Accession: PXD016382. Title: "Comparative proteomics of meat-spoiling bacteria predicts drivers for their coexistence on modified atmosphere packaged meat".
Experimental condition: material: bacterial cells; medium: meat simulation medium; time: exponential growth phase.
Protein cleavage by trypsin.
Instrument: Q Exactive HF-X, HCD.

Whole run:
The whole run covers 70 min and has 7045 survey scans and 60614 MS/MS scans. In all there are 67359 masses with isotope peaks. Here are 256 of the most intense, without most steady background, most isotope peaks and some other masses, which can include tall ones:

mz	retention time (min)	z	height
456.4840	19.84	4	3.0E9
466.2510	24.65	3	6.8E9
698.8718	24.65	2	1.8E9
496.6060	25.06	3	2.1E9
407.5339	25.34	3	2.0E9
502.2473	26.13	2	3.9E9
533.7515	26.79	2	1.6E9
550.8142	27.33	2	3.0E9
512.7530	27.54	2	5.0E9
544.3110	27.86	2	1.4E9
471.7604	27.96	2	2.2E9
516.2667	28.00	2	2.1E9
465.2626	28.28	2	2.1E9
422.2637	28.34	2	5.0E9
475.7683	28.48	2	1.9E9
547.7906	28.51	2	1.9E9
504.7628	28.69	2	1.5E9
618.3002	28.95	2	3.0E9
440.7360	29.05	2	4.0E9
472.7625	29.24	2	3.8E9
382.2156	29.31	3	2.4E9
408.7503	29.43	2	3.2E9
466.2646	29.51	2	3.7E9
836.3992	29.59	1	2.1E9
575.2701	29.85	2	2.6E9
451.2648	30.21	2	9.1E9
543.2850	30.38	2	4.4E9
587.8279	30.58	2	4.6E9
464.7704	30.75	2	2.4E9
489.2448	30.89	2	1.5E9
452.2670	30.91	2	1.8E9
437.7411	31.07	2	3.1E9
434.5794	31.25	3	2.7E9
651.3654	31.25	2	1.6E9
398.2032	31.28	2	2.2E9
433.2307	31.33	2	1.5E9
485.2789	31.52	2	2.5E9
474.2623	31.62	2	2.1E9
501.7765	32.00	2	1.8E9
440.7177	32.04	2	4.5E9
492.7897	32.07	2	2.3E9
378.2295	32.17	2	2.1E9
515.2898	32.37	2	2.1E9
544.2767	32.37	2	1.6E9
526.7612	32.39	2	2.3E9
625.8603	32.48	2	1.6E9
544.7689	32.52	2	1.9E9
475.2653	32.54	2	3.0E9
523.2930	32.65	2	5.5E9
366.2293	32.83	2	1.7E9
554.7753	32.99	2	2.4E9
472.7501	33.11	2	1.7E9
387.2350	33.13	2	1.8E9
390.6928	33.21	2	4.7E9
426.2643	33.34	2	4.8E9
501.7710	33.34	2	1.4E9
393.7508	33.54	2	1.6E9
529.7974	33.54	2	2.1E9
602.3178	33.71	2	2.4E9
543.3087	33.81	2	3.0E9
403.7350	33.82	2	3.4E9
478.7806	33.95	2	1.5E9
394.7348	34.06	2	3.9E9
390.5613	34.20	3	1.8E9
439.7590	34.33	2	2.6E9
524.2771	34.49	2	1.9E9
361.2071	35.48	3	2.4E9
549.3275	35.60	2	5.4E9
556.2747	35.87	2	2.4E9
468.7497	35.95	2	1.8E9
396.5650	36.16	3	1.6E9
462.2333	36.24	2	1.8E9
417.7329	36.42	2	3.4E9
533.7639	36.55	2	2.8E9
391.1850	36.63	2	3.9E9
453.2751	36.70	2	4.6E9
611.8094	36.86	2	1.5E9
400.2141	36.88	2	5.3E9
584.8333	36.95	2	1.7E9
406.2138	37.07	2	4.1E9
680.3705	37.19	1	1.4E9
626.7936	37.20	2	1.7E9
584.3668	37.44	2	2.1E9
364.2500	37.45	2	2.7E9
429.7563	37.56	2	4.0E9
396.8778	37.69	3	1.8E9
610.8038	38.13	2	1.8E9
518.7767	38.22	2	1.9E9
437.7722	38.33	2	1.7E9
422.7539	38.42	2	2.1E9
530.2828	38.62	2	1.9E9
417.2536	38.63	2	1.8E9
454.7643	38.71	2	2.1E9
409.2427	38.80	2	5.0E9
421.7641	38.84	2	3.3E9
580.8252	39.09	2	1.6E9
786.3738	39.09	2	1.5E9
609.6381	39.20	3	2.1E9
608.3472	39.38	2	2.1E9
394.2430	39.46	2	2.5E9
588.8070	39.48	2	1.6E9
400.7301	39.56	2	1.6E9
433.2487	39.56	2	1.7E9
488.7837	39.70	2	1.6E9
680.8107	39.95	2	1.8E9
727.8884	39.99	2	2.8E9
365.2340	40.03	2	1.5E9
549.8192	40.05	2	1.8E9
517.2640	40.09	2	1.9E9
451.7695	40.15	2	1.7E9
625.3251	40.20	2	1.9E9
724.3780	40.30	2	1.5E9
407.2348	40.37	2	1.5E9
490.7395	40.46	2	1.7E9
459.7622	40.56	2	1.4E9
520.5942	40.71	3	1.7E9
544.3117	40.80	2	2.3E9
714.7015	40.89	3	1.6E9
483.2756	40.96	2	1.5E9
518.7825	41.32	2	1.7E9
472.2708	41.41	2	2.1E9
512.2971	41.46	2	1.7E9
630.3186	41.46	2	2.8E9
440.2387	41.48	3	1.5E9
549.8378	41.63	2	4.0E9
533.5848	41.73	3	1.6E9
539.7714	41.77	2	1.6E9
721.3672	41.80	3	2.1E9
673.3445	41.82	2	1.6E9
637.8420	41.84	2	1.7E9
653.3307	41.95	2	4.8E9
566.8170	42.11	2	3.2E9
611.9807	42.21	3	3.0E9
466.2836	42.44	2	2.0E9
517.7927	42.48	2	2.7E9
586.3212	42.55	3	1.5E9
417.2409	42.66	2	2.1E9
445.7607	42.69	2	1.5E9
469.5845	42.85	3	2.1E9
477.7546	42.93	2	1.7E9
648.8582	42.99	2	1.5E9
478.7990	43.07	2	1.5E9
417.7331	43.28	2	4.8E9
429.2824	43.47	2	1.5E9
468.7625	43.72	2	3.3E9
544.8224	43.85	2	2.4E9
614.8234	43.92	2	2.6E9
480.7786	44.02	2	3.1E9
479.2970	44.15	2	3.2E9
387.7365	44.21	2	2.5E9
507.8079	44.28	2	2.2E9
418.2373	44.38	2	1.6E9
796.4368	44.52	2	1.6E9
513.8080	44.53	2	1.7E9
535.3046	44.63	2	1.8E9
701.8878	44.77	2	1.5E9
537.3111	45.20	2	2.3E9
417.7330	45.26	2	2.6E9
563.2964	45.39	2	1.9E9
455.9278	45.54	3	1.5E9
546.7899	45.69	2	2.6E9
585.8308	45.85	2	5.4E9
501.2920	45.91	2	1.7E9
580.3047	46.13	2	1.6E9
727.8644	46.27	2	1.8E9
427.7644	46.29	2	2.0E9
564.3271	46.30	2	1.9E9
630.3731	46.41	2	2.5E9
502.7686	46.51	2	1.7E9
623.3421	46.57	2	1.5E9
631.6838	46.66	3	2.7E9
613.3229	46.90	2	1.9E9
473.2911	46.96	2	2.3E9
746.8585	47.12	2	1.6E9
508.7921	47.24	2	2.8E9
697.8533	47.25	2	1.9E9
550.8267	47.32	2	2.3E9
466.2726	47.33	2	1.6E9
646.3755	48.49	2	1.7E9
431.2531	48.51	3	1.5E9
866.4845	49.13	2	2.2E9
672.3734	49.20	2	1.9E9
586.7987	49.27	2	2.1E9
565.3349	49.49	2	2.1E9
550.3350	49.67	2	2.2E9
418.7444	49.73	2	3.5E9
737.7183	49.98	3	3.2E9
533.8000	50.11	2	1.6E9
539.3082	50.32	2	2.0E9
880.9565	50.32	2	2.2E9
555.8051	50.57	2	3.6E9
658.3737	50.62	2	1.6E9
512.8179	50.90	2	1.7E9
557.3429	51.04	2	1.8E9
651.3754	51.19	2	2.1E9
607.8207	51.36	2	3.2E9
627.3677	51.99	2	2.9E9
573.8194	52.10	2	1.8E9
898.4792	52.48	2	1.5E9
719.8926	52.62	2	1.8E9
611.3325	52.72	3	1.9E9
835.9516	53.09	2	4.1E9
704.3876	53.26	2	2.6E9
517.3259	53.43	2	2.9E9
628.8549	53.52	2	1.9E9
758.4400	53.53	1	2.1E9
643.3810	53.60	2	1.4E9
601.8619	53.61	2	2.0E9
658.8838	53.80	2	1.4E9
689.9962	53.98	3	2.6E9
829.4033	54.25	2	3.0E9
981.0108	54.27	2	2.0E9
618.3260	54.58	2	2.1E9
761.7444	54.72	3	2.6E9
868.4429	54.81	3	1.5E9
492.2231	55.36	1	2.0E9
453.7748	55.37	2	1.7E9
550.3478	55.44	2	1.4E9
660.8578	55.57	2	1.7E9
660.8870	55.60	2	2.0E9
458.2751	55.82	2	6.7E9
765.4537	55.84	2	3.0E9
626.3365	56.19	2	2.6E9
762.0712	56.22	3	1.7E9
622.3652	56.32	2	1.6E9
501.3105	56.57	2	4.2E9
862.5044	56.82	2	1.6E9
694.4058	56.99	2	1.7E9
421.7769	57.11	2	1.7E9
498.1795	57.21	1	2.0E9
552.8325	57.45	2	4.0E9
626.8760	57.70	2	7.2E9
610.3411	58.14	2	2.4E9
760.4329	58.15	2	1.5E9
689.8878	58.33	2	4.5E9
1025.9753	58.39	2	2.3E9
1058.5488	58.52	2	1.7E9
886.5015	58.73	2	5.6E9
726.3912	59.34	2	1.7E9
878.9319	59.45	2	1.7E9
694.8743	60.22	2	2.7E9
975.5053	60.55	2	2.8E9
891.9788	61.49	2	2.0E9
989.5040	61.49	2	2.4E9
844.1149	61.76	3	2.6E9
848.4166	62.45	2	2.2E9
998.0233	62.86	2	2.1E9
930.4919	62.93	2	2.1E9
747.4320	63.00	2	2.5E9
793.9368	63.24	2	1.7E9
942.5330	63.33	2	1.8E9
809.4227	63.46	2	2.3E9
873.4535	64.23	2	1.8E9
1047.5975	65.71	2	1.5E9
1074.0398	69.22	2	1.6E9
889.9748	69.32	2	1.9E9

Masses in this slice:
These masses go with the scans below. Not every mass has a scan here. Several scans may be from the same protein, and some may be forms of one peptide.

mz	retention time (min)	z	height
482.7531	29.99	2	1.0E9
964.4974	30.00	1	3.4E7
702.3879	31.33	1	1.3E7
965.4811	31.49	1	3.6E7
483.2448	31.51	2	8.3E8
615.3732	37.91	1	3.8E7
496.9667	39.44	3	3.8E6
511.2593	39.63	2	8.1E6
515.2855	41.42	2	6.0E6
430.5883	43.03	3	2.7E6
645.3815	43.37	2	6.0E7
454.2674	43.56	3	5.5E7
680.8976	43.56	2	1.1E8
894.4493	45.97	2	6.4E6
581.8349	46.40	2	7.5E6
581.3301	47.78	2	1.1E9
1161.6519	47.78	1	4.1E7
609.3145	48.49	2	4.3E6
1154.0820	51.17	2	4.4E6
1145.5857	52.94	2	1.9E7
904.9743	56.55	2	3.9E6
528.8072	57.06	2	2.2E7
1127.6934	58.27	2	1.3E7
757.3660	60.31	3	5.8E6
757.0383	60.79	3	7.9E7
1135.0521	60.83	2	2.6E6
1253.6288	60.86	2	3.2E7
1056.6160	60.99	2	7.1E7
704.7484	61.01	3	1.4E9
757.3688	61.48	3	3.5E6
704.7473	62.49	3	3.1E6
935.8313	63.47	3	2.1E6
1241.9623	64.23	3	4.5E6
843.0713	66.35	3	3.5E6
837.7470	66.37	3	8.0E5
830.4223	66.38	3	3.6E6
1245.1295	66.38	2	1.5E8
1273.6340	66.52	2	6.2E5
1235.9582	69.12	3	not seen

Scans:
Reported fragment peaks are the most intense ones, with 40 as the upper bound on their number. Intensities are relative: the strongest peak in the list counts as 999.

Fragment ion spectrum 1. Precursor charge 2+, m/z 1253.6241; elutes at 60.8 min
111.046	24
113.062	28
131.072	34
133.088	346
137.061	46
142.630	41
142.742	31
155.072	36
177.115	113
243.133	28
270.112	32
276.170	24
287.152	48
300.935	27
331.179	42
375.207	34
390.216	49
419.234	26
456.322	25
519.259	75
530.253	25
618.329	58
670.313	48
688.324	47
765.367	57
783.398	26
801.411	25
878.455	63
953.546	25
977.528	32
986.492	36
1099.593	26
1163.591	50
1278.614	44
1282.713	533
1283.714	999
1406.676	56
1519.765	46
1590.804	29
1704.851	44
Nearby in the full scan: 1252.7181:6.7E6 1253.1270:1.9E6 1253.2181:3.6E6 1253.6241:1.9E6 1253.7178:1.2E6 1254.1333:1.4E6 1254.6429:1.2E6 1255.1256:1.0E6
Likeliest peptide: GTELESAINALQDGEVLM[Oxidation]VENTR at M+1
ID confidence: secure, 99%
Fragment annotation: [(270.112, "b3-H2O"), (276.170, "y2"), (390.216, "y3"), (519.259, "y4"), (530.253, "b5"), (618.329, "y5"), (670.313, "b7-H2O"), (688.324, "b7"), (765.367, "y6"), (783.398, "b8-H2O"), (801.411, "b8"), (878.455, "y7"), (977.528, "y8"), (986.492, "b10"), (1099.593, "y10-CH4SO"), (1163.591, "y10"), (1278.614, "y11"), (1406.676, "y12"), (1519.765, "y13"), (1590.804, "y14"), (1704.851, "y15")]

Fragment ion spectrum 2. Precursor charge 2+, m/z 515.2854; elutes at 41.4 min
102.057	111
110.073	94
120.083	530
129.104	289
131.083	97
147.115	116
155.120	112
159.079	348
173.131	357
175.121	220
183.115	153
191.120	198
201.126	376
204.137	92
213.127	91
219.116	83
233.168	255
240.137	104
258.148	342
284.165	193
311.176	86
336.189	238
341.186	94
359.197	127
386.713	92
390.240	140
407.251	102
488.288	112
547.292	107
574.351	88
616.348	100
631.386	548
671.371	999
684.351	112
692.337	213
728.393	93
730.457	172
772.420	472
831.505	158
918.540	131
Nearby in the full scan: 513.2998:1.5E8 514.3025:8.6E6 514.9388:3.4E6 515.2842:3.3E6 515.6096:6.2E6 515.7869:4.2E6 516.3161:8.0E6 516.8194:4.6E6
Likeliest peptide: TGVTPNVWR
ID confidence: secure, 99%
Fragment annotation: [(131.083, "a2"), (159.079, "b2"), (175.121, "y1"), (240.137, "b3-H2O"), (258.148, "b3"), (311.176, "int(PNV)"), (336.189, "y5++"), (341.186, "b4-H2O"), (359.197, "b4"), (386.713, "y6++"), (671.371, "y5"), (772.420, "y6")]

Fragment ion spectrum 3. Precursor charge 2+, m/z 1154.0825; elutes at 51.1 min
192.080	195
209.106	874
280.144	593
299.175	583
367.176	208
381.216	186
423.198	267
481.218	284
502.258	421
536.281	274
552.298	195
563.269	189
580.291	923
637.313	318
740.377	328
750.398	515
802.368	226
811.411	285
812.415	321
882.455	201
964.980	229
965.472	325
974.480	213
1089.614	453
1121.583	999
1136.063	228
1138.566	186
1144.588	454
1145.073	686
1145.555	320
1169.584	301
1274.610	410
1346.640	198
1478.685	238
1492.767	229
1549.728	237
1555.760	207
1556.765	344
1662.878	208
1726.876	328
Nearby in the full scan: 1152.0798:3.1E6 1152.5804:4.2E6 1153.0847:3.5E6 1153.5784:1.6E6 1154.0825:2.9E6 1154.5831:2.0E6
Likeliest peptide: AHASNVGISSNVSQAAAGFLM[Oxidation]EK at M+2
ID confidence: uncertain, 55%
Other possibilities: AHASNVGISSN[Deamidated]VSQAAAGFLM[Oxidation]EK at M+1 - outside chance, 35%; AHASNVGISSNVSQ[Deamidated]AAAGFLM[Oxidation]EK at M+1 - outside chance, 10%
Either deamidation, or the instrument picked a heavier isotope.
Fragment annotation under the best match: [(209.106, "b2"), (280.144, "b3"), (367.176, "b4"), (423.198, "y3"), (481.218, "b5"), (536.281, "y4"), (552.298, "a6"), (563.269, "b6-NH3"), (580.291, "b6"), (637.313, "b7"), (740.377, "y6"), (750.398, "b8"), (811.411, "y7"), (812.415, "y7 iso1"), (882.455, "y8"), (1555.760, "y15"), (1556.765, "y15 iso1")]

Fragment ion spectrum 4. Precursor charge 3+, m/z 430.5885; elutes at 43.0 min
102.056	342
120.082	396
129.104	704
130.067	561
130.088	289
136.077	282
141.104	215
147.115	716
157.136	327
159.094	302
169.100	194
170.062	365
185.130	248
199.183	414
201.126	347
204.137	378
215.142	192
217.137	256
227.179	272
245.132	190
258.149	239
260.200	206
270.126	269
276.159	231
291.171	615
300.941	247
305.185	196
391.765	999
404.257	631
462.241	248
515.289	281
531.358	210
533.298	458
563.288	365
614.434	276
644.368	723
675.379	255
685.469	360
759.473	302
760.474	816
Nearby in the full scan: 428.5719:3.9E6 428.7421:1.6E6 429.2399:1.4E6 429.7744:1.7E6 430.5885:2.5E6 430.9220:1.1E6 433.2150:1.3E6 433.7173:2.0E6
Likeliest peptide: KLTVSDLELSGK
ID confidence: secure, 99%
Fragment annotation: [(102.056, "Imm-E"), (129.104, "y1-H2O"), (130.088, "y1-NH3"), (147.115, "y1"), (204.137, "y2"), (258.149, "y5-H2O++"), (291.171, "y3"), (404.257, "y4"), (515.289, "y5-H2O"), (533.298, "y5"), (644.368, "b6")]

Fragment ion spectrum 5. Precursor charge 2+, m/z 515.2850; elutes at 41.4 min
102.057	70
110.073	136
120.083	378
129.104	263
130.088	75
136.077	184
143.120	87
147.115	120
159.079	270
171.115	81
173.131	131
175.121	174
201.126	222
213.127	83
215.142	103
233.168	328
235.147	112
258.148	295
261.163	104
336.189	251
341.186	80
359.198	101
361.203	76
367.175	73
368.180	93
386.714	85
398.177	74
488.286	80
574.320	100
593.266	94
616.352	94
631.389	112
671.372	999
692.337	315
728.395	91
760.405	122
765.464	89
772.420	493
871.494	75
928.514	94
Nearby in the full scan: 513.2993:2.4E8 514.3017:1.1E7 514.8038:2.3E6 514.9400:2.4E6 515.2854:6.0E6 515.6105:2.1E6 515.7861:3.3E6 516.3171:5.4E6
The same precursor as scan 2 and at about the same time. The peaks in common include scan 2's b2, b3, b4, y1, y5, y5++, y6 and y6++.
Likeliest peptide: TGVTPNVWR
ID confidence: secure, 99%
Fragment annotation: [(159.079, "b2"), (173.131, "int(VT-CO)"), (175.121, "y1"), (201.126, "int(VT)"), (258.148, "b3"), (336.189, "y5++"), (341.186, "b4-H2O"), (359.198, "b4"), (361.203, "y2"), (386.714, "y6++"), (574.320, "y4"), (671.372, "y5"), (772.420, "y6"), (871.494, "y7"), (928.514, "y8")]

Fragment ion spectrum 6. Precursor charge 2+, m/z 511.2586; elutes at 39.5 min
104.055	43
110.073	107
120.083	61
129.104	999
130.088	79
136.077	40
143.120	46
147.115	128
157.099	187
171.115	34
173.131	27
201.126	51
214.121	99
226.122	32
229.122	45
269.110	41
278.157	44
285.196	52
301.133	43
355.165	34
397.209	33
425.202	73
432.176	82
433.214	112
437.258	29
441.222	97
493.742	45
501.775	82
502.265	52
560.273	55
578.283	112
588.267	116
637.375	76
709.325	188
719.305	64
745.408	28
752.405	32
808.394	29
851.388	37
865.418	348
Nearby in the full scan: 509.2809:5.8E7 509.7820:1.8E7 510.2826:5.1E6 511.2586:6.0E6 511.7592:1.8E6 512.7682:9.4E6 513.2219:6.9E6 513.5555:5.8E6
Likeliest peptide: no confident match

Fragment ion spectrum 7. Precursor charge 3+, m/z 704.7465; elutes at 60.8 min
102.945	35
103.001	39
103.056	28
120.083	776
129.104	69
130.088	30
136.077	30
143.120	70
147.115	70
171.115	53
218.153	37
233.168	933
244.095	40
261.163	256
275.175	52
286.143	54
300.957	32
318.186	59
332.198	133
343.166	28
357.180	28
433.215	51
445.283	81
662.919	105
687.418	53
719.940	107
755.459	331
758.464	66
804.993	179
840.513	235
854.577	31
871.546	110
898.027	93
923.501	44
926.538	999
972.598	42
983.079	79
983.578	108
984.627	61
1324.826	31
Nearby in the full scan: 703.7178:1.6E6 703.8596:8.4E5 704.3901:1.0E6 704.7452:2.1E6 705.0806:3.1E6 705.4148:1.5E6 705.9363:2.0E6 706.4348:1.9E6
Likeliest peptide: FLGDAVANPVRPFVAIIGGAK
ID confidence: secure, 99%
Fragment annotation: [(120.083, "Imm-F"), (129.104, "y1-H2O"), (130.088, "y1-NH3"), (143.120, "int(LG-CO)"), (147.115, "y1"), (171.115, "int(LG)"), (218.153, "y2"), (233.168, "a2"), (244.095, "int(GDA)"), (261.163, "b2"), (275.175, "y3"), (286.143, "int(LGD)"), (318.186, "b3"), (332.198, "y4"), (343.166, "int(GDAV)"), (357.180, "int(LGDA)"), (433.215, "b4"), (445.283, "y5"), (662.919, "y13++"), (719.940, "y14++"), (755.459, "y15++"), (804.993, "y16++"), (840.513, "y17++"), (898.027, "y18++"), (926.538, "y19++"), (972.598, "y10"), (983.079, "y20++"), (983.578, "y20++ iso1"), (1324.826, "y13")]

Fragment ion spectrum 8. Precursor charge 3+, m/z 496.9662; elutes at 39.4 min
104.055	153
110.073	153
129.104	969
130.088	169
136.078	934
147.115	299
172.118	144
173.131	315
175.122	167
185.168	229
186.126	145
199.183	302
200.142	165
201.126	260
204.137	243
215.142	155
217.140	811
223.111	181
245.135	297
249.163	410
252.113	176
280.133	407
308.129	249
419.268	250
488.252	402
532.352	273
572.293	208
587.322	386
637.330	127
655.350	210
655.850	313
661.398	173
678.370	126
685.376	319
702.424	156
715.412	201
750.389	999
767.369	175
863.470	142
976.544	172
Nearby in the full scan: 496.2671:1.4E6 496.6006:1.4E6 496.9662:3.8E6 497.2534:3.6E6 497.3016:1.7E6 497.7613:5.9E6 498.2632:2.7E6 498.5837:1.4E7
Likeliest peptide: AKLTVSDLELSGKK
ID confidence: secure, 98%
Fragment annotation: [(129.104, "y1-H2O"), (130.088, "y1-NH3"), (147.115, "y1"), (200.142, "b2"), (419.268, "y4"), (532.352, "y5"), (661.398, "y6"), (715.412, "b7"), (976.544, "y9")]
Likely interfering peptide: MLYVSPER (2+, m/z 497.76): y1 175.122, b2 245.135, y4 488.252, y5 587.322, y6 750.389, y7 863.470

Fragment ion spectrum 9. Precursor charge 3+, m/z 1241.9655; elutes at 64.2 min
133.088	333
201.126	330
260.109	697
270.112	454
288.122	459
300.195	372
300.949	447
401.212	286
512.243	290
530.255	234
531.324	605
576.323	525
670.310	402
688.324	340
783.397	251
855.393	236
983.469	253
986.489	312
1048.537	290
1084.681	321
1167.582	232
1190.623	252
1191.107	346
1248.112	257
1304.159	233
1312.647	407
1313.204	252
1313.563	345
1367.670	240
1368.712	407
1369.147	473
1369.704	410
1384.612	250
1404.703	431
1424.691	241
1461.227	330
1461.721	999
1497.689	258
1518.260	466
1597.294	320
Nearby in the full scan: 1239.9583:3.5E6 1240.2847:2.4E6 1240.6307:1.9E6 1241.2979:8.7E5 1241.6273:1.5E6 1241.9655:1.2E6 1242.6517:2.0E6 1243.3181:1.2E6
Likeliest peptide: GTELESAINALQDGEVLM[Oxidation]VEN[Deamidated]TRFEDVVDGVEVK at M+1
ID confidence: uncertain, 50%
Other possibilities: GTELESAINALQ[Deamidated]DGEVLM[Oxidation]VENTRFEDVVDGVEVK at M+1 - outside chance, 10%
Fragment annotation under the best match: [(270.112, "b3-H2O"), (288.122, "b3"), (401.212, "b4"), (512.243, "b5-H2O"), (530.255, "b5"), (531.324, "y5"), (670.310, "b7-H2O"), (688.324, "b7"), (783.397, "b8-H2O"), (983.469, "y17-NH3++"), (986.489, "b10"), (1048.537, "y18++"), (1191.107, "y21++"), (1312.647, "y23++"), (1404.703, "y25++"), (1461.721, "y26++"), (1518.260, "y27++"), (1597.294, "y29++")]

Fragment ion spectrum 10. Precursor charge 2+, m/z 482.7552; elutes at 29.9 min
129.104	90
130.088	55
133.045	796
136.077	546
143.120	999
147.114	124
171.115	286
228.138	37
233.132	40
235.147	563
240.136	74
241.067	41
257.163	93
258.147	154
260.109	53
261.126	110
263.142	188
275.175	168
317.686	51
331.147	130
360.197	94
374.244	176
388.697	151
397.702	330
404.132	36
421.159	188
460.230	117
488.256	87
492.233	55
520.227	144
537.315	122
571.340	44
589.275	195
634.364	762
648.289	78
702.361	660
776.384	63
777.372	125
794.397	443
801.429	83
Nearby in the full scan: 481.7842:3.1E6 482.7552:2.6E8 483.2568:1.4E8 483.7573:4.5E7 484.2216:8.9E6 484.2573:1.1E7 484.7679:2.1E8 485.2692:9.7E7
Likeliest peptide: YVLENNGR
ID confidence: probable, 90%
Fragment annotation: [(136.077, "Imm-Y"), (235.147, "a2"), (263.142, "b2"), (460.230, "y4"), (589.275, "y5"), (702.361, "y6"), (801.429, "y7")]

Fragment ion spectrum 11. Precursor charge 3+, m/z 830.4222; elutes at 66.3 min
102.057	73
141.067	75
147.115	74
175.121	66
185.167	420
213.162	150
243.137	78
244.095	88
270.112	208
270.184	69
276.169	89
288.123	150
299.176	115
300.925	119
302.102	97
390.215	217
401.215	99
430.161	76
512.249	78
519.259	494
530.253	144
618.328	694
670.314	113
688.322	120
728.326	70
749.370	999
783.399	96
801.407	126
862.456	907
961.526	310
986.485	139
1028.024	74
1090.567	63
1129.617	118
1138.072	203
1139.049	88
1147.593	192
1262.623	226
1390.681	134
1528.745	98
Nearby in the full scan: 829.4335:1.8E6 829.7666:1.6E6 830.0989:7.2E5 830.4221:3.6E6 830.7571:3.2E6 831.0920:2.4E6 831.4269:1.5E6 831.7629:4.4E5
Likeliest peptide: GTELESAINALQDGEVLMVENTR
ID confidence: secure, 99%
Fragment annotation: [(102.057, "Imm-E"), (141.067, "b2-H2O"), (175.121, "y1"), (185.167, "int(VL-CO)"), (213.162, "int(VL)"), (243.137, "int(EL)"), (244.095, "int(QD)"), (270.112, "b3-H2O"), (276.169, "y2"), (288.123, "b3"), (299.176, "int(AIN)"), (302.102, "int(DGE)"), (390.215, "y3"), (430.161, "int(QDGE)"), (519.259, "y4"), (530.253, "b5"), (618.328, "y5"), (670.314, "b7-H2O"), (688.322, "b7"), (749.370, "y6"), (783.399, "b8-H2O"), (801.407, "b8"), (862.456, "y7"), (961.526, "y8"), (986.485, "b10"), (1090.567, "y9"), (1147.593, "y10"), (1262.623, "y11"), (1390.681, "y12"), (1528.745, "b15")]

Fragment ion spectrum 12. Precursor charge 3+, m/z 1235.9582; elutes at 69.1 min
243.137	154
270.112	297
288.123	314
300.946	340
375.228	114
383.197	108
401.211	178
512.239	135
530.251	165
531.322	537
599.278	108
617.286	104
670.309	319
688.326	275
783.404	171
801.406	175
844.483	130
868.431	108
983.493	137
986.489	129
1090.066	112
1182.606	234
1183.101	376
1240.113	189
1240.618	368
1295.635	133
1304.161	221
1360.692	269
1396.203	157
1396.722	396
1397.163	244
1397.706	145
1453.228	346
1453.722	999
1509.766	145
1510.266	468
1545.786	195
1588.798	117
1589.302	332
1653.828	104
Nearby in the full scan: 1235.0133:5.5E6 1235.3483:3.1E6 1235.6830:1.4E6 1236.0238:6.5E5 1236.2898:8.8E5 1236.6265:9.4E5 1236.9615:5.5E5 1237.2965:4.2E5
Against scan 11, this peptide measures about 1216.61 Da heavier. The peaks in common include scan 11's b3, b5, b7, b8 and b10.
Likeliest peptide: GTELESAINALQDGEVLMVENTRFEDVVDGVEVK
ID confidence: probable, 90%
Fragment annotation: [(243.137, "int(EL)"), (270.112, "b3-H2O"), (288.123, "b3"), (375.228, "y3"), (383.197, "b4-H2O"), (401.211, "b4"), (512.239, "b5-H2O"), (530.251, "b5"), (531.322, "y5"), (599.278, "b6-H2O"), (617.286, "b6"), (670.309, "b7-H2O"), (688.326, "b7"), (783.404, "b8-H2O"), (801.406, "b8"), (844.483, "y8"), (868.431, "y15++"), (983.493, "y17++"), (986.489, "b10"), (1182.606, "y21++"), (1183.101, "y21++ iso1"), (1240.113, "y22++"), (1240.618, "y22++ iso1"), (1295.635, "y23-NH3++"), (1304.161, "y23++"), (1360.692, "y24++"), (1396.203, "y25++"), (1453.228, "y26++"), (1453.722, "y26++ iso1"), (1509.766, "y27++"), (1510.266, "y27++ iso1"), (1588.798, "y29++"), (1589.302, "y29++ iso1")]

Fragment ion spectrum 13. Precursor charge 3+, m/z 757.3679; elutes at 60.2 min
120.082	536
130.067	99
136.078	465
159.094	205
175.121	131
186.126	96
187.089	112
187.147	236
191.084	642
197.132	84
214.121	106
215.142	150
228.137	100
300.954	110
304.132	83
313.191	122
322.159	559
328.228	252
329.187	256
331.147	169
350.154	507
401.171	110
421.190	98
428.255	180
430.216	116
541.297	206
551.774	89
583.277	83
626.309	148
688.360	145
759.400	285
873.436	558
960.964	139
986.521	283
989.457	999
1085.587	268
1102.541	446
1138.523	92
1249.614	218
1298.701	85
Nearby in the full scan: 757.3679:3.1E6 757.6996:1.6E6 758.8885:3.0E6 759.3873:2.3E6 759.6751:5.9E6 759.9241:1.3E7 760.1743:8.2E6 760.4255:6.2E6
Likeliest peptide: YWASLGDDLFIN[Deamidated]DAFGTAHR
ID confidence: probable, 85%
Fragment annotation: [(120.082, "Imm-F"), (136.078, "Imm-Y"), (159.094, "Imm-W"), (175.121, "y1"), (322.159, "a2"), (329.187, "int(ASLG)"), (350.154, "b2"), (401.171, "int(LGDD)"), (421.190, "b3"), (551.774, "y10++"), (688.360, "y6"), (759.400, "y7"), (960.964, "y18++"), (989.457, "y9"), (1102.541, "y10"), (1249.614, "y11")]

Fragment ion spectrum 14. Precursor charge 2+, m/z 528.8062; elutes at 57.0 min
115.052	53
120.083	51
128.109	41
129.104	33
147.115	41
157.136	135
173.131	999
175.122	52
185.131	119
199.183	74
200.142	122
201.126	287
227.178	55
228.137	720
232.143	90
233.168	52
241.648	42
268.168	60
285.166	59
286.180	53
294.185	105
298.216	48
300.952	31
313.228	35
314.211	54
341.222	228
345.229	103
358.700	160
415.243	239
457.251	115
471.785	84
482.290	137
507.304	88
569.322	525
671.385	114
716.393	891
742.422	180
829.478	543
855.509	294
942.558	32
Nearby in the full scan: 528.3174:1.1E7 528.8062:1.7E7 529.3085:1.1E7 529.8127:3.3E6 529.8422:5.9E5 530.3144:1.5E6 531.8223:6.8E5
Likeliest peptide: [Carbamyl]-AILFSHLGR
ID confidence: probable, 85%
Fragment annotation: [(115.052, "b1"), (120.083, "Imm-F"), (175.122, "y1"), (199.183, "int(IL-CO)"), (200.142, "a2"), (227.178, "int(IL)"), (228.137, "b2"), (232.143, "y2"), (241.648, "y4++"), (285.166, "y5++"), (313.228, "a3"), (341.222, "b3"), (345.229, "y3"), (358.700, "y6++"), (415.243, "y7++"), (471.785, "y8++"), (482.290, "y4"), (569.322, "y5"), (716.393, "y6"), (829.478, "y7"), (942.558, "y8")]

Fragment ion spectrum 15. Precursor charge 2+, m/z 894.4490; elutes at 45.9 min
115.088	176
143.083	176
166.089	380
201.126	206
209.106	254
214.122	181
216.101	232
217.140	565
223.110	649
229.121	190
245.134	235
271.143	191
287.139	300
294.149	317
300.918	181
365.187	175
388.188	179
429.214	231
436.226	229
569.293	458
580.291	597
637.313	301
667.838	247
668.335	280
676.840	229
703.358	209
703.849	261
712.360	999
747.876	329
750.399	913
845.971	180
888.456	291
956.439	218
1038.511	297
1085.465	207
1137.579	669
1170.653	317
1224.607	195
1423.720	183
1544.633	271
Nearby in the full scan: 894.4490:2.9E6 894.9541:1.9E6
Likeliest peptide: AHASNVGISSNVSQAAAGF
ID confidence: secure, 99%
Fragment annotation: [(115.088, "int(AA-CO)"), (143.083, "int(AA)"), (166.089, "y1"), (201.126, "int(IS)"), (209.106, "b2"), (214.122, "int(NV)"), (216.101, "int(SQ)"), (223.110, "y2"), (271.143, "int(NVG)"), (287.139, "int(SQA)"), (294.149, "y3"), (365.187, "y4"), (388.188, "int(SSNV)"), (429.214, "int(NVSQ)"), (436.226, "y5"), (569.293, "b12++"), (580.291, "b6"), (637.313, "b7"), (667.838, "b14-H2O++"), (668.335, "b14-H2O++ iso1"), (676.840, "b14++"), (703.358, "b15-H2O++"), (703.849, "b15-NH3++"), (712.360, "b15++"), (747.876, "b16++"), (750.399, "b8"), (1038.511, "b11"), (1137.579, "b12"), (1224.607, "b13"), (1423.720, "b15")]

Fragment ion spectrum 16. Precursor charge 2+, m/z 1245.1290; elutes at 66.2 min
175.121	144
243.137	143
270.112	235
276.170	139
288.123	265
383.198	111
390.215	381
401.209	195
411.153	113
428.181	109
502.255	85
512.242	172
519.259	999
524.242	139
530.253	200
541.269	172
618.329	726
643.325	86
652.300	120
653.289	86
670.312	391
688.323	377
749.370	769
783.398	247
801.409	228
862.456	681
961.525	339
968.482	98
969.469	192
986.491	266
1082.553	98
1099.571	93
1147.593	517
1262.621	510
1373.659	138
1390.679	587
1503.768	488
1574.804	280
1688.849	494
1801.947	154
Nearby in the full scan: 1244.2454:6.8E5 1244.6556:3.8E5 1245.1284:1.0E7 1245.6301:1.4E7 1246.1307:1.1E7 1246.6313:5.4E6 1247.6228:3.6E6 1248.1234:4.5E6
The same neutral mass as scan 11, at another charge and at about the same time. Shared peaks include scan 11's y4, y5, y6, y7, y8, y10, y11 and y12.
Likeliest peptide: GTELESAINALQDGEVLMVENTR
ID confidence: secure, 99%
Fragment annotation: [(175.121, "y1"), (243.137, "int(EL)"), (270.112, "b3-H2O"), (276.170, "y2"), (288.123, "b3"), (383.198, "b4-H2O"), (390.215, "y3"), (401.209, "b4"), (502.255, "a5"), (512.242, "b5-H2O"), (519.259, "y4"), (530.253, "b5"), (618.329, "y5"), (670.312, "b7-H2O"), (688.323, "b7"), (749.370, "y6"), (783.398, "b8-H2O"), (801.409, "b8"), (862.456, "y7"), (961.525, "y8"), (968.482, "b10-H2O"), (969.469, "b10-NH3"), (986.491, "b10"), (1082.553, "b11-NH3"), (1099.571, "b11"), (1147.593, "y10"), (1262.621, "y11"), (1373.659, "y12-NH3"), (1390.679, "y12"), (1503.768, "y13"), (1574.804, "y14"), (1688.849, "y15"), (1801.947, "y16")]

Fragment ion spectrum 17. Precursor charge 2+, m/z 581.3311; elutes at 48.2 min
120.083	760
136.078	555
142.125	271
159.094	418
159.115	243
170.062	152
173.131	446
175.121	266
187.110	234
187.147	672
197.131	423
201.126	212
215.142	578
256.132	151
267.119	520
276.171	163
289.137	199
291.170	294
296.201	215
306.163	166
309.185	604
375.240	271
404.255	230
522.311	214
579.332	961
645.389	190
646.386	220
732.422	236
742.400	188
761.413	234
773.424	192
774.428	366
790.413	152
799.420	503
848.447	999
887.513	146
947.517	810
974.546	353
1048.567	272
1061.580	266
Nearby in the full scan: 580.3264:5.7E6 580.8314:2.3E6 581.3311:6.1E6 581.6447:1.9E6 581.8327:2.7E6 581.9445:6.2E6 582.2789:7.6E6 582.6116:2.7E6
Likeliest peptide: LTVSDLELSGK
ID confidence: secure, 99%
Fragment annotation: [(187.110, "y2-NH3"), (187.147, "a2"), (197.131, "b2-H2O"), (215.142, "b2"), (291.170, "y3"), (296.201, "b3-H2O"), (404.255, "y4"), (646.386, "y6"), (761.413, "y7"), (848.447, "y8"), (947.517, "y9"), (1048.567, "y10")]

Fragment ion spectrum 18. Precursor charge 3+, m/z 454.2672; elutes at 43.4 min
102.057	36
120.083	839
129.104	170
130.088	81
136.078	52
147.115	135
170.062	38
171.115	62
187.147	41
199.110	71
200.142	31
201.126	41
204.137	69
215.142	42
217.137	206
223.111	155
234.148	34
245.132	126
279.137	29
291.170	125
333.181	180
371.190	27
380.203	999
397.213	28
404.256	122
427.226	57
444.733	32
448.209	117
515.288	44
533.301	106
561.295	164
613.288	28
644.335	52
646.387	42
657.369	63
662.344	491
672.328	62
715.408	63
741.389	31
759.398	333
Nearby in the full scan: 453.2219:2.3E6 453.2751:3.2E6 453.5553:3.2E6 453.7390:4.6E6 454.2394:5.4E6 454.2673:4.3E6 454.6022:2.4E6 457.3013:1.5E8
Relative to scan 4, the neutral mass is about 71.04 Da heavier. Shared peaks include that scan's y1, y2, y3, y4 and y5. Moved by the same mass: that scan's b6 to 715.408 (b7 here).
Likeliest peptide: AKLTVSDLELSGK
ID confidence: secure, 99%
Fragment annotation: [(102.057, "Imm-E"), (129.104, "y1-H2O"), (130.088, "y1-NH3"), (147.115, "y1"), (200.142, "b2"), (204.137, "y2"), (291.170, "y3"), (404.256, "y4"), (515.288, "y5-H2O"), (533.301, "y5"), (646.387, "y6"), (715.408, "b7")]

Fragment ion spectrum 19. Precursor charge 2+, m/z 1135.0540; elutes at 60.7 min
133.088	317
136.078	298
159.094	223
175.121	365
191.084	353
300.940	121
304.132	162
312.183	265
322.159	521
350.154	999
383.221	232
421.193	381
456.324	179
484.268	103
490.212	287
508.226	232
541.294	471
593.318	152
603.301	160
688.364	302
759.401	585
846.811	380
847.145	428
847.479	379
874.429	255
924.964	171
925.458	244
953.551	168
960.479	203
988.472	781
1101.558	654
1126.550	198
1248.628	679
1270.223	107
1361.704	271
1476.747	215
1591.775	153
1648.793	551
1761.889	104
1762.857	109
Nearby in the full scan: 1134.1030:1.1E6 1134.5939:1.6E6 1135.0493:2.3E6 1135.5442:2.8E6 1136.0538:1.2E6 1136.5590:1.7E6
Compared with scan 13, this peptide measures about 0.99 Da lighter. Recurring here: scan 13's b2, b3, y1, y6 and y7. Moved by the same mass, divided by the ion's charge: scan 13's y9 to 988.472, y10 to 1101.558, y11 to 1248.628, y18++ to 960.479.
Likeliest peptide: YWASLGDDLFINDAFGTAHR
ID confidence: secure, 99%
Fragment annotation: [(136.078, "Imm-Y"), (159.094, "Imm-W"), (175.121, "y1"), (312.183, "y2"), (322.159, "a2"), (350.154, "b2"), (383.221, "y3"), (421.193, "b3"), (484.268, "y4"), (490.212, "b4-H2O"), (508.226, "b4"), (541.294, "y5"), (603.301, "b5-H2O"), (688.364, "y6"), (759.401, "y7"), (874.429, "y8"), (924.964, "y17++"), (925.458, "y17++ iso1"), (960.479, "y18++"), (988.472, "y9"), (1101.558, "y10"), (1126.550, "prec-NH3++"), (1248.628, "y11"), (1361.704, "y12"), (1476.747, "y13"), (1591.775, "y14"), (1648.793, "y15"), (1761.889, "y16")]

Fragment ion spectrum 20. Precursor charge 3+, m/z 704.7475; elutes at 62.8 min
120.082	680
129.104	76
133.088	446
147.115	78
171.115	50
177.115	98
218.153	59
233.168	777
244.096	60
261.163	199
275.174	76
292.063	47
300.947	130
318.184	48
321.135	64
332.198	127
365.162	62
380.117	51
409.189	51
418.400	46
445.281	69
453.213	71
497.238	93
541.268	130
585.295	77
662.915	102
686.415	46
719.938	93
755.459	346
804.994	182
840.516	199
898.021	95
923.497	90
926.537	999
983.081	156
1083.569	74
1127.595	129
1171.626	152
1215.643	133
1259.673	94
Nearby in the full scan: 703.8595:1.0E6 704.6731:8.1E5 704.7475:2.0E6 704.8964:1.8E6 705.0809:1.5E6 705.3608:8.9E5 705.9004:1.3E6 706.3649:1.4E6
The same precursor as scan 7, but 2 min later. The peaks in common include scan 7's y13++, y14++, y15++, y16++, y17++, y18++, y19++ and y20++.
Likeliest peptide: FLGDAVANPVRPFVAIIGGAK
ID confidence: secure, 99%
Fragment annotation: [(120.082, "Imm-F"), (129.104, "y1-H2O"), (147.115, "y1"), (171.115, "int(LG)"), (218.153, "y2"), (233.168, "a2"), (244.096, "int(GDA)"), (261.163, "b2"), (275.174, "y3"), (318.184, "b3"), (332.198, "y4"), (445.281, "y5"), (662.915, "y13++"), (719.938, "y14++"), (755.459, "y15++"), (804.994, "y16++"), (840.516, "y17++"), (898.021, "y18++"), (926.537, "y19++"), (983.081, "y20++")]

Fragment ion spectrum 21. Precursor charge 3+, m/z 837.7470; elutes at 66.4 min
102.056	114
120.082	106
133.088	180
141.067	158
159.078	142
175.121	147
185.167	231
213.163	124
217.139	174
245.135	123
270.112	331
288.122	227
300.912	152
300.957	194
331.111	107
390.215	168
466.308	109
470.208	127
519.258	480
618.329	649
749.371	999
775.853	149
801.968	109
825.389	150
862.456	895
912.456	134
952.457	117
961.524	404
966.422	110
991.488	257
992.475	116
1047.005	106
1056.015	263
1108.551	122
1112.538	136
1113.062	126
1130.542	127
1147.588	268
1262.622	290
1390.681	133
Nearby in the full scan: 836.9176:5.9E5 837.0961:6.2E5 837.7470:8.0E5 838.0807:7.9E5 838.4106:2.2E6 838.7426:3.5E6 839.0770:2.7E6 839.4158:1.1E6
Likeliest peptide: unassigned

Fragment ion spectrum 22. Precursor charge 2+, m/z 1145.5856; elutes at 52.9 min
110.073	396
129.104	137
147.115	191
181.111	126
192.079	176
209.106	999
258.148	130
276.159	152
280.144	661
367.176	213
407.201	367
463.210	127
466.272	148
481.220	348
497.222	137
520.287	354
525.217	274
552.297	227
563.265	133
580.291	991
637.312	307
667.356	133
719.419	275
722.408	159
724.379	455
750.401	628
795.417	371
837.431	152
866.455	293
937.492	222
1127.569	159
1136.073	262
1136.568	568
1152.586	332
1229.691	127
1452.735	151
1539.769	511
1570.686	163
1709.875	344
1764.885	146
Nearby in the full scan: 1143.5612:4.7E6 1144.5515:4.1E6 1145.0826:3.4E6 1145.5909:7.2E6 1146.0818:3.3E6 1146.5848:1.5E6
Likeliest peptide: AHASNVGISSNVSQAAAGFLMEK at M+1
ID confidence: secure, 99%
Fragment annotation: [(110.073, "Imm-H"), (129.104, "y1-H2O"), (147.115, "y1"), (181.111, "a2"), (209.106, "b2"), (258.148, "y2-H2O"), (276.159, "y2"), (280.144, "b3"), (367.176, "b4"), (407.201, "y3"), (463.210, "b5-H2O"), (481.220, "b5"), (520.287, "y4"), (552.297, "a6"), (563.265, "b6-NH3"), (580.291, "b6"), (637.312, "b7"), (667.356, "y5"), (722.408, "a8"), (724.379, "y6"), (750.401, "b8"), (795.417, "y7"), (837.431, "b9"), (866.455, "y8"), (937.492, "y9"), (1136.073, "prec-H2O++"), (1136.568, "prec-NH3++"), (1152.586, "y11"), (1452.735, "y14"), (1539.769, "y15"), (1709.875, "y17")]

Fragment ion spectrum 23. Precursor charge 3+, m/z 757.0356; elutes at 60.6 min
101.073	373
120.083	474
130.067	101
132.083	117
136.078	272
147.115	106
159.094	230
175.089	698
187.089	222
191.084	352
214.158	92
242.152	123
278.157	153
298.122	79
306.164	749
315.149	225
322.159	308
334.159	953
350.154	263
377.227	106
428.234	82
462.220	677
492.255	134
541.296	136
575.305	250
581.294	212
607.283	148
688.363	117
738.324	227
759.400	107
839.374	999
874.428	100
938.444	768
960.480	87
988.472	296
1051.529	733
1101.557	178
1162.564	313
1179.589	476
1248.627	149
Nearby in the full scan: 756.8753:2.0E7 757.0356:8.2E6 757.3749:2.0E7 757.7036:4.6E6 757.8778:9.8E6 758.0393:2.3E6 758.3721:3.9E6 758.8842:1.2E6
Same neutral mass as scan 19, in a different charge state and at about the same time. Recurring here: scan 19's y5, y6, y7, y8, y9, y10, y11 and y18++.
Likeliest peptide: YWASLGDDLFINDAFGTAHR
ID confidence: probable, 90%
Fragment annotation: [(120.083, "Imm-F"), (136.078, "Imm-Y"), (159.094, "Imm-W"), (322.159, "a2"), (350.154, "b2"), (541.296, "y5"), (688.363, "y6"), (759.400, "y7"), (874.428, "y8"), (960.480, "y18++"), (988.472, "y9"), (1101.557, "y10"), (1248.627, "y11")]

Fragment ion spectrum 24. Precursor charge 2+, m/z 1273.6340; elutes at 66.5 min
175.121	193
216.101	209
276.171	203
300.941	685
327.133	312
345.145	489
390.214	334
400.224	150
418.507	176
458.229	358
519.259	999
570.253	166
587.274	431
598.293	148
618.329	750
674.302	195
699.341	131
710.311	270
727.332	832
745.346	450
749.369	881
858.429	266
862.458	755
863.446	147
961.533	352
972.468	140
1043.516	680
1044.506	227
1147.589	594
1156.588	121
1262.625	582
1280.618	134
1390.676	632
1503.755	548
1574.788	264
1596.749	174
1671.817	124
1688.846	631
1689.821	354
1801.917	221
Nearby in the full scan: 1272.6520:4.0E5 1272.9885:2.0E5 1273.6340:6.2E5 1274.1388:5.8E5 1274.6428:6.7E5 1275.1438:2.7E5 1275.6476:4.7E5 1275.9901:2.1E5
Relative to scan 11, this peptide measures about 57.01 Da heavier. Shared peaks include that scan's y4, y5, y6, y7, y8, y10, y11 and y12. Moved by the same mass: that scan's b5 to 587.274, b7 to 745.346, b8 to 858.429, b10 to 1043.516.
Likeliest peptide: [Carbamidomethyl]-GTELESAINALQDGEVLMVENTR
ID confidence: favoured, 75%
Fragment annotation: [(175.121, "y1"), (216.101, "b2"), (276.171, "y2"), (327.133, "b3-H2O"), (345.145, "b3"), (390.214, "y3"), (458.229, "b4"), (519.259, "y4"), (587.274, "b5"), (618.329, "y5"), (674.302, "b6"), (727.332, "b7-H2O"), (745.346, "b7"), (749.369, "y6"), (858.429, "b8"), (862.458, "y7"), (961.533, "y8"), (972.468, "b9"), (1043.516, "b10"), (1147.589, "y10"), (1156.588, "b11"), (1262.625, "y11"), (1390.676, "y12"), (1503.755, "y13"), (1574.788, "y14"), (1671.817, "y15-NH3"), (1688.846, "y15"), (1801.917, "y16")]

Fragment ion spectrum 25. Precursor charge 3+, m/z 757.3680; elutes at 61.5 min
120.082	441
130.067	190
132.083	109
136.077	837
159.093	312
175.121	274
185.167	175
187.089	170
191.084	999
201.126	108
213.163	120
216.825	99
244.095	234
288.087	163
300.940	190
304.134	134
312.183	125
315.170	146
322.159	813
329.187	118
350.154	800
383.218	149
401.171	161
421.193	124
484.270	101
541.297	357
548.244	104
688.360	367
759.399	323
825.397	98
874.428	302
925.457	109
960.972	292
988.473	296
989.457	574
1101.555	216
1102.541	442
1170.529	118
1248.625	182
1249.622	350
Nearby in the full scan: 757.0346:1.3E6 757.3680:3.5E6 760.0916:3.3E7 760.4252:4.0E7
The same precursor as scan 13. The peaks in common include scan 13's b3, y1, y6, y7, y9, y10, y11 and y18++.
Likeliest peptide: YWASLGDDLFIN[Deamidated]DAFGTAHR
ID confidence: probable, 95%
Fragment annotation: [(120.082, "Imm-F"), (136.077, "Imm-Y"), (159.093, "Imm-W"), (175.121, "y1"), (201.126, "int(SL)"), (288.087, "int(GDD)"), (312.183, "y2"), (322.159, "a2"), (329.187, "int(ASLG)"), (350.154, "b2"), (383.218, "y3"), (401.171, "int(LGDD)"), (421.193, "b3"), (484.270, "y4"), (541.297, "y5"), (688.360, "y6"), (759.399, "y7"), (825.397, "y15++"), (874.428, "y8"), (925.457, "y17++"), (960.972, "y18++"), (989.457, "y9"), (1102.541, "y10"), (1249.622, "y11")]

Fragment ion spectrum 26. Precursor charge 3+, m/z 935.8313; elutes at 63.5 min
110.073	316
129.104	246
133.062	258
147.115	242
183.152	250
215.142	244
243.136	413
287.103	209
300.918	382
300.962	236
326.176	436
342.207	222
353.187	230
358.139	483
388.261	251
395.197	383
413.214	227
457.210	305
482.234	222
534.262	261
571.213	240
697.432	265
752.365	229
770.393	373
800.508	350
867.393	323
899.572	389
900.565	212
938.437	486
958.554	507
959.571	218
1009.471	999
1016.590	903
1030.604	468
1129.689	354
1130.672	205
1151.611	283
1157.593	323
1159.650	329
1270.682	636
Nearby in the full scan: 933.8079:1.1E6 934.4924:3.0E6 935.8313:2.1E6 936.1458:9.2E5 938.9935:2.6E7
Likeliest peptide: KLMAEAGDKLVLPIDSLAADAFSNDAK at M+2
ID confidence: uncertain, 60%
Fragment annotation: [(129.104, "y1-H2O"), (147.115, "y1"), (534.262, "y5"), (752.365, "y7"), (867.393, "y8"), (938.437, "y9"), (1009.471, "y10")]

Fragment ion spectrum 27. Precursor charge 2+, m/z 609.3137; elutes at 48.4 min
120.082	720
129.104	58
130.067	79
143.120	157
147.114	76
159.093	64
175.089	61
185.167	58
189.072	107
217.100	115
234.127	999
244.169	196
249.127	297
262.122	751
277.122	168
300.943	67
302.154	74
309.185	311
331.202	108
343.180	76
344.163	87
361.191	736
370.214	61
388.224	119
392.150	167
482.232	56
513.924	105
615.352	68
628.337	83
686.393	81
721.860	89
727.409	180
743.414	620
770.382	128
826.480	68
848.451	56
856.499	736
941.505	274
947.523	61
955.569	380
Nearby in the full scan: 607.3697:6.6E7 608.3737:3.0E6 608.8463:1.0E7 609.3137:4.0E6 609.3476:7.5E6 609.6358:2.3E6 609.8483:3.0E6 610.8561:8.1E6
Likeliest peptide: FEDVVD[Dehydrated]GVEVK
ID confidence: uncertain, 50%
Other possibilities: FEDVVDGVE[Dehydrated]VK - outside chance, 20%
These differ only in where the modification sits.
Fragment annotation under the best match: [(120.082, "Imm-F"), (129.104, "y1-H2O"), (147.114, "y1"), (249.127, "a2"), (277.122, "b2"), (392.150, "b3"), (628.337, "y6"), (727.409, "y7"), (826.480, "y8"), (941.505, "y9")]

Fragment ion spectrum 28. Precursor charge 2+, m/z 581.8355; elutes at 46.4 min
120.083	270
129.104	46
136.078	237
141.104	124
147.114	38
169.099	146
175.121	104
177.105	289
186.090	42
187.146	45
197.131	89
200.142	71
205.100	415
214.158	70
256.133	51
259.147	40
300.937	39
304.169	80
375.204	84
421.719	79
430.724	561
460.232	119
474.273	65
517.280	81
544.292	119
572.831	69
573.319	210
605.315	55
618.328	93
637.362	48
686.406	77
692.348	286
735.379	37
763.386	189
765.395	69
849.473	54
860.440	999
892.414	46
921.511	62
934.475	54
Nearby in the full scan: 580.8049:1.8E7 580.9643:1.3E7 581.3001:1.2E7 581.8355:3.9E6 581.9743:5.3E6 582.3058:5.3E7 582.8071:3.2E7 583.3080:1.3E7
Likeliest peptide: QIGQVFLTEK
ID confidence: probable, 90%
Fragment annotation: [(120.083, "Imm-F"), (147.114, "y1"), (214.158, "a2"), (572.831, "prec-H2O++"), (573.319, "prec-NH3++"), (637.362, "y5"), (921.511, "y8")]

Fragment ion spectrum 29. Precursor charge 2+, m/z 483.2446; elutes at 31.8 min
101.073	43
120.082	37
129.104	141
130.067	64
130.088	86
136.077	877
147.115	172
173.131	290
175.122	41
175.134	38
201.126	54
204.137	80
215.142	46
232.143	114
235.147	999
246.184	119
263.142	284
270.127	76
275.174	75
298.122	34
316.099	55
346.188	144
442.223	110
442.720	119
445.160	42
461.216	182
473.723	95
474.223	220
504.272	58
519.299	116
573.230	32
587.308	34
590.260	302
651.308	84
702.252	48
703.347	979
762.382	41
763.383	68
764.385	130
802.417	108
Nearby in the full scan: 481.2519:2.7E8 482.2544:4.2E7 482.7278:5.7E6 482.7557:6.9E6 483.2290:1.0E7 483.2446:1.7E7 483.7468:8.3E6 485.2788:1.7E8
Compared with scan 10, this peptide measures about 0.98 Da heavier. Recurring here: scan 10's b2. Shifted by that mass: that scan's y4 to 461.216, y5 to 590.260, y6 to 703.347, y7 to 802.417.
Likeliest peptide: YVLEN[Deamidated]NGR
ID confidence: probable, 85%
Other possibilities: YVLENN[Deamidated]GR - outside chance, 15%
These differ only in where the modification sits.
Fragment annotation under the best match: [(136.077, "Imm-Y"), (175.122, "y1"), (232.143, "y2"), (235.147, "a2"), (263.142, "b2"), (346.188, "y3"), (461.216, "y4"), (573.230, "y5-NH3"), (590.260, "y5"), (703.347, "y6"), (802.417, "y7")]

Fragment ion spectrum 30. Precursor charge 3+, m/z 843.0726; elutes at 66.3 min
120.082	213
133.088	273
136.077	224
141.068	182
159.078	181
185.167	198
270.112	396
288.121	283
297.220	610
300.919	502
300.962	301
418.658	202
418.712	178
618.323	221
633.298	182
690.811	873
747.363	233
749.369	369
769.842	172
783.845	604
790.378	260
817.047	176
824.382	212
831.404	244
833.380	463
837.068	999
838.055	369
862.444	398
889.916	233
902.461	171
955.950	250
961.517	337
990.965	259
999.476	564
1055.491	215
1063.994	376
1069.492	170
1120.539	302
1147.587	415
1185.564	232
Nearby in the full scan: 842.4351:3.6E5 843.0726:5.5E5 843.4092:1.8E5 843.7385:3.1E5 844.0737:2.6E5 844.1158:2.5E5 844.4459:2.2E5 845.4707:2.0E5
Likeliest peptide: GTELESAINALQDGEVLMVENTR, carrying a calcium ion in place of two protons (+37.947 Da) at an undetermined site
ID confidence: uncertain, 40%
Fragment annotation: [(141.068, "b2-H2O"), (159.078, "b2"), (270.112, "b3-H2O"), (288.121, "b3"), (618.323, "y5"), (747.363, "y20+++"), (749.369, "y6"), (790.378, "y21+++"), (837.068, "prec-H2O+++"), (862.444, "y7"), (955.950, "y17++"), (961.517, "y8"), (990.965, "y18-NH3++"), (999.476, "y18++"), (1055.491, "y19-NH3++"), (1063.994, "y19++"), (1120.539, "y20++"), (1147.587, "y10")]

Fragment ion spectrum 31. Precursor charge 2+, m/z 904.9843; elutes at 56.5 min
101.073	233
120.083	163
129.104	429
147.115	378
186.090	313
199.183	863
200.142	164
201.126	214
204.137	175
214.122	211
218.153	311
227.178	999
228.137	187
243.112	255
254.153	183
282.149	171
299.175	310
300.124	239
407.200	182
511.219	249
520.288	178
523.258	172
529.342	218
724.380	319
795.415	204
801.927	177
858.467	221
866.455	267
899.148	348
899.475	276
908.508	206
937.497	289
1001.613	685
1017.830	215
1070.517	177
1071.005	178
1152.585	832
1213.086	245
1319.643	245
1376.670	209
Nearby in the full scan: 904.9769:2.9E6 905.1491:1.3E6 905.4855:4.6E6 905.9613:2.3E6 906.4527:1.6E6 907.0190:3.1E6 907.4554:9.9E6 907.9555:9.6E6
Likeliest peptide: VGISSNVSQAAAGFLMEK
ID confidence: probable, 90%
Fragment annotation: [(101.073, "Imm-Q"), (120.083, "Imm-F"), (129.104, "a2"), (147.115, "y1"), (214.122, "int(AAA)"), (407.200, "y3"), (520.288, "y4"), (724.380, "y6"), (795.415, "y7"), (866.455, "y8"), (937.497, "y9"), (1152.585, "y11")]

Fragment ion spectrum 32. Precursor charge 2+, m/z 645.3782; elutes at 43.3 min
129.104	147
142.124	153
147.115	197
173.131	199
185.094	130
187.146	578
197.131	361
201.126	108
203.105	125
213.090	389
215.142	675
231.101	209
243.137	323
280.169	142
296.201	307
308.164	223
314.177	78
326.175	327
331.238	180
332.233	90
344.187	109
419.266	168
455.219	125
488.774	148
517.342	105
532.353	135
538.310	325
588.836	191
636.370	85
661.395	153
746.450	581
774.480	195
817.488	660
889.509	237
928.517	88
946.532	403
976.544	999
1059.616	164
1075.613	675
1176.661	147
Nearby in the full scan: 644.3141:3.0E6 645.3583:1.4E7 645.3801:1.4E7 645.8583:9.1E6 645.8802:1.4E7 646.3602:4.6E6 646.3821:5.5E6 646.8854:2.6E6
Against scan 17, this peptide measures about 128.09 Da heavier. Recurring here: scan 17's b2. Moved by the same mass: that scan's y3 to 419.266 (y4 here), y4 to 532.353 (y5 here), y6 to 774.480 (y7 here), y7 to 889.509 (y8 here), y8 to 976.544 (y9 here).
Likeliest peptide: LTVSDLELSGKK
ID confidence: secure, 99%
Fragment annotation: [(129.104, "y1-H2O"), (147.115, "y1"), (173.131, "int(TV-CO)"), (187.146, "a2"), (197.131, "b2-H2O"), (201.126, "int(TV)"), (215.142, "b2"), (243.137, "int(LE)"), (296.201, "b3-H2O"), (332.233, "y3"), (419.266, "y4"), (488.774, "y9++"), (532.353, "y5"), (538.310, "y10++"), (588.836, "y11++"), (636.370, "prec-H2O++"), (661.395, "y6"), (774.480, "y7"), (889.509, "y8"), (976.544, "y9"), (1075.613, "y10"), (1176.661, "y11")]
Likely interfering peptide: ETLEATGASVALK (2+, m/z 645.36): b2 231.101, y3 331.238, b3 344.187, y5 517.342, y8 746.450, y9 817.488, y10 946.532, y11 1059.616

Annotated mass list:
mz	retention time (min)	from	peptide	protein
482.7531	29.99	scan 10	YVLENNGR	pgk
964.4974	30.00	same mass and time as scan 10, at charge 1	YVLENNGR	pgk
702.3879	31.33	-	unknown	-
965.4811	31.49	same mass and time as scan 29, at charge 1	YVLEN[Deamidated]NGR (site uncertain)	pgk
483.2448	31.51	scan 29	YVLEN[Deamidated]NGR (site uncertain)	pgk
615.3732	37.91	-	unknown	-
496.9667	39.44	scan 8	AKLTVSDLELSGKK	pgk
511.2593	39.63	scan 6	unknown	-
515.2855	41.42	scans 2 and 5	TGVTPNVWR	DUF7671 domain-containing protein (A0A9Q3SW43)
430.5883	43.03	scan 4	KLTVSDLELSGK	pgk
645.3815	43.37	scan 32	LTVSDLELSGKK	pgk
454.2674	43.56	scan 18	AKLTVSDLELSGK	pgk
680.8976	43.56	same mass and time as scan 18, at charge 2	AKLTVSDLELSGK	pgk
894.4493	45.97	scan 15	AHASNVGISSNVSQAAAGF	pgk
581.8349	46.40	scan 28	QIGQVFLTEK	DUF7671 domain-containing protein (A0A9Q3SW43)
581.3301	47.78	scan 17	LTVSDLELSGK	pgk
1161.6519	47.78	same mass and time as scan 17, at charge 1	LTVSDLELSGK	pgk
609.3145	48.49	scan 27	FEDVVD[Dehydrated]GVEVK (uncertain)	pgk, if the peptide is right
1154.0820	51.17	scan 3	AHASNVGISSNVSQAAAGFLM[Oxidation]EK at M+2 (uncertain)	pgk
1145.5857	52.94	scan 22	AHASNVGISSNVSQAAAGFLMEK at M+1	pgk
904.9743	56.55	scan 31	VGISSNVSQAAAGFLMEK	pgk
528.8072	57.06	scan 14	[Carbamyl]-AILFSHLGR	pgk
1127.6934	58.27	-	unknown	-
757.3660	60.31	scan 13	YWASLGDDLFIN[Deamidated]DAFGTAHR	pgk
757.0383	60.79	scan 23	YWASLGDDLFINDAFGTAHR	pgk
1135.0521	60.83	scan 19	YWASLGDDLFINDAFGTAHR	pgk
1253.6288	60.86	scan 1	GTELESAINALQDGEVLM[Oxidation]VENTR at M+1	pgk
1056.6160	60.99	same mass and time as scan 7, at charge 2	FLGDAVANPVRPFVAIIGGAK	pgk
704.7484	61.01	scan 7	FLGDAVANPVRPFVAIIGGAK	pgk
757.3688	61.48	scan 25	YWASLGDDLFIN[Deamidated]DAFGTAHR	pgk
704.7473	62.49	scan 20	FLGDAVANPVRPFVAIIGGAK	pgk
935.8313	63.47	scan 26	KLMAEAGDKLVLPIDSLAADAFSNDAK at M+2 (uncertain)	a variant or close relative of pgk, if the peptide is right
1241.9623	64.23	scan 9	GTELESAINALQDGEVLM[Oxidation]VEN[Deamidated]TRFEDVVDGVEVK at M+1 (uncertain)	pgk, if the peptide is right
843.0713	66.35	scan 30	GTELESAINALQDGEVLMVENTR with a calcium ion in place of two protons (+37.947 Da) (unlocalised) (only a guess)	pgk, if the peptide is right
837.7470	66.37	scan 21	unknown	-
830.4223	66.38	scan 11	GTELESAINALQDGEVLMVENTR	pgk
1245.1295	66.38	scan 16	GTELESAINALQDGEVLMVENTR	pgk
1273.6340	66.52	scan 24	[Carbamidomethyl]-GTELESAINALQDGEVLMVENTR (uncertain)	pgk, if the peptide is right
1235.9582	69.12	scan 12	GTELESAINALQDGEVLMVENTRFEDVVDGVEVK	pgk

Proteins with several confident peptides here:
- Scans 1, 3, 4, 7, 8, 10, 11, 12, 13, 14, 15, 16, 17, 18, 19, 20, 22, 23, 25, 29, 31 and 32: 14 peptides of Phosphoglycerate kinase (pgk, A0A9Q3SV66). These scans cover residues 2-15, 46-62, 97-130, 142-184 and 188-208 of its 405 residues. Scans 9, 24, 26, 27 and 30 may belong here too.
- Scans 2, 5 and 28: 2 peptides of DUF7671 domain-containing protein (C122C_0326, A0A9Q3SW43). These scans cover residues 29-37 and 48-57 of its 97 residues.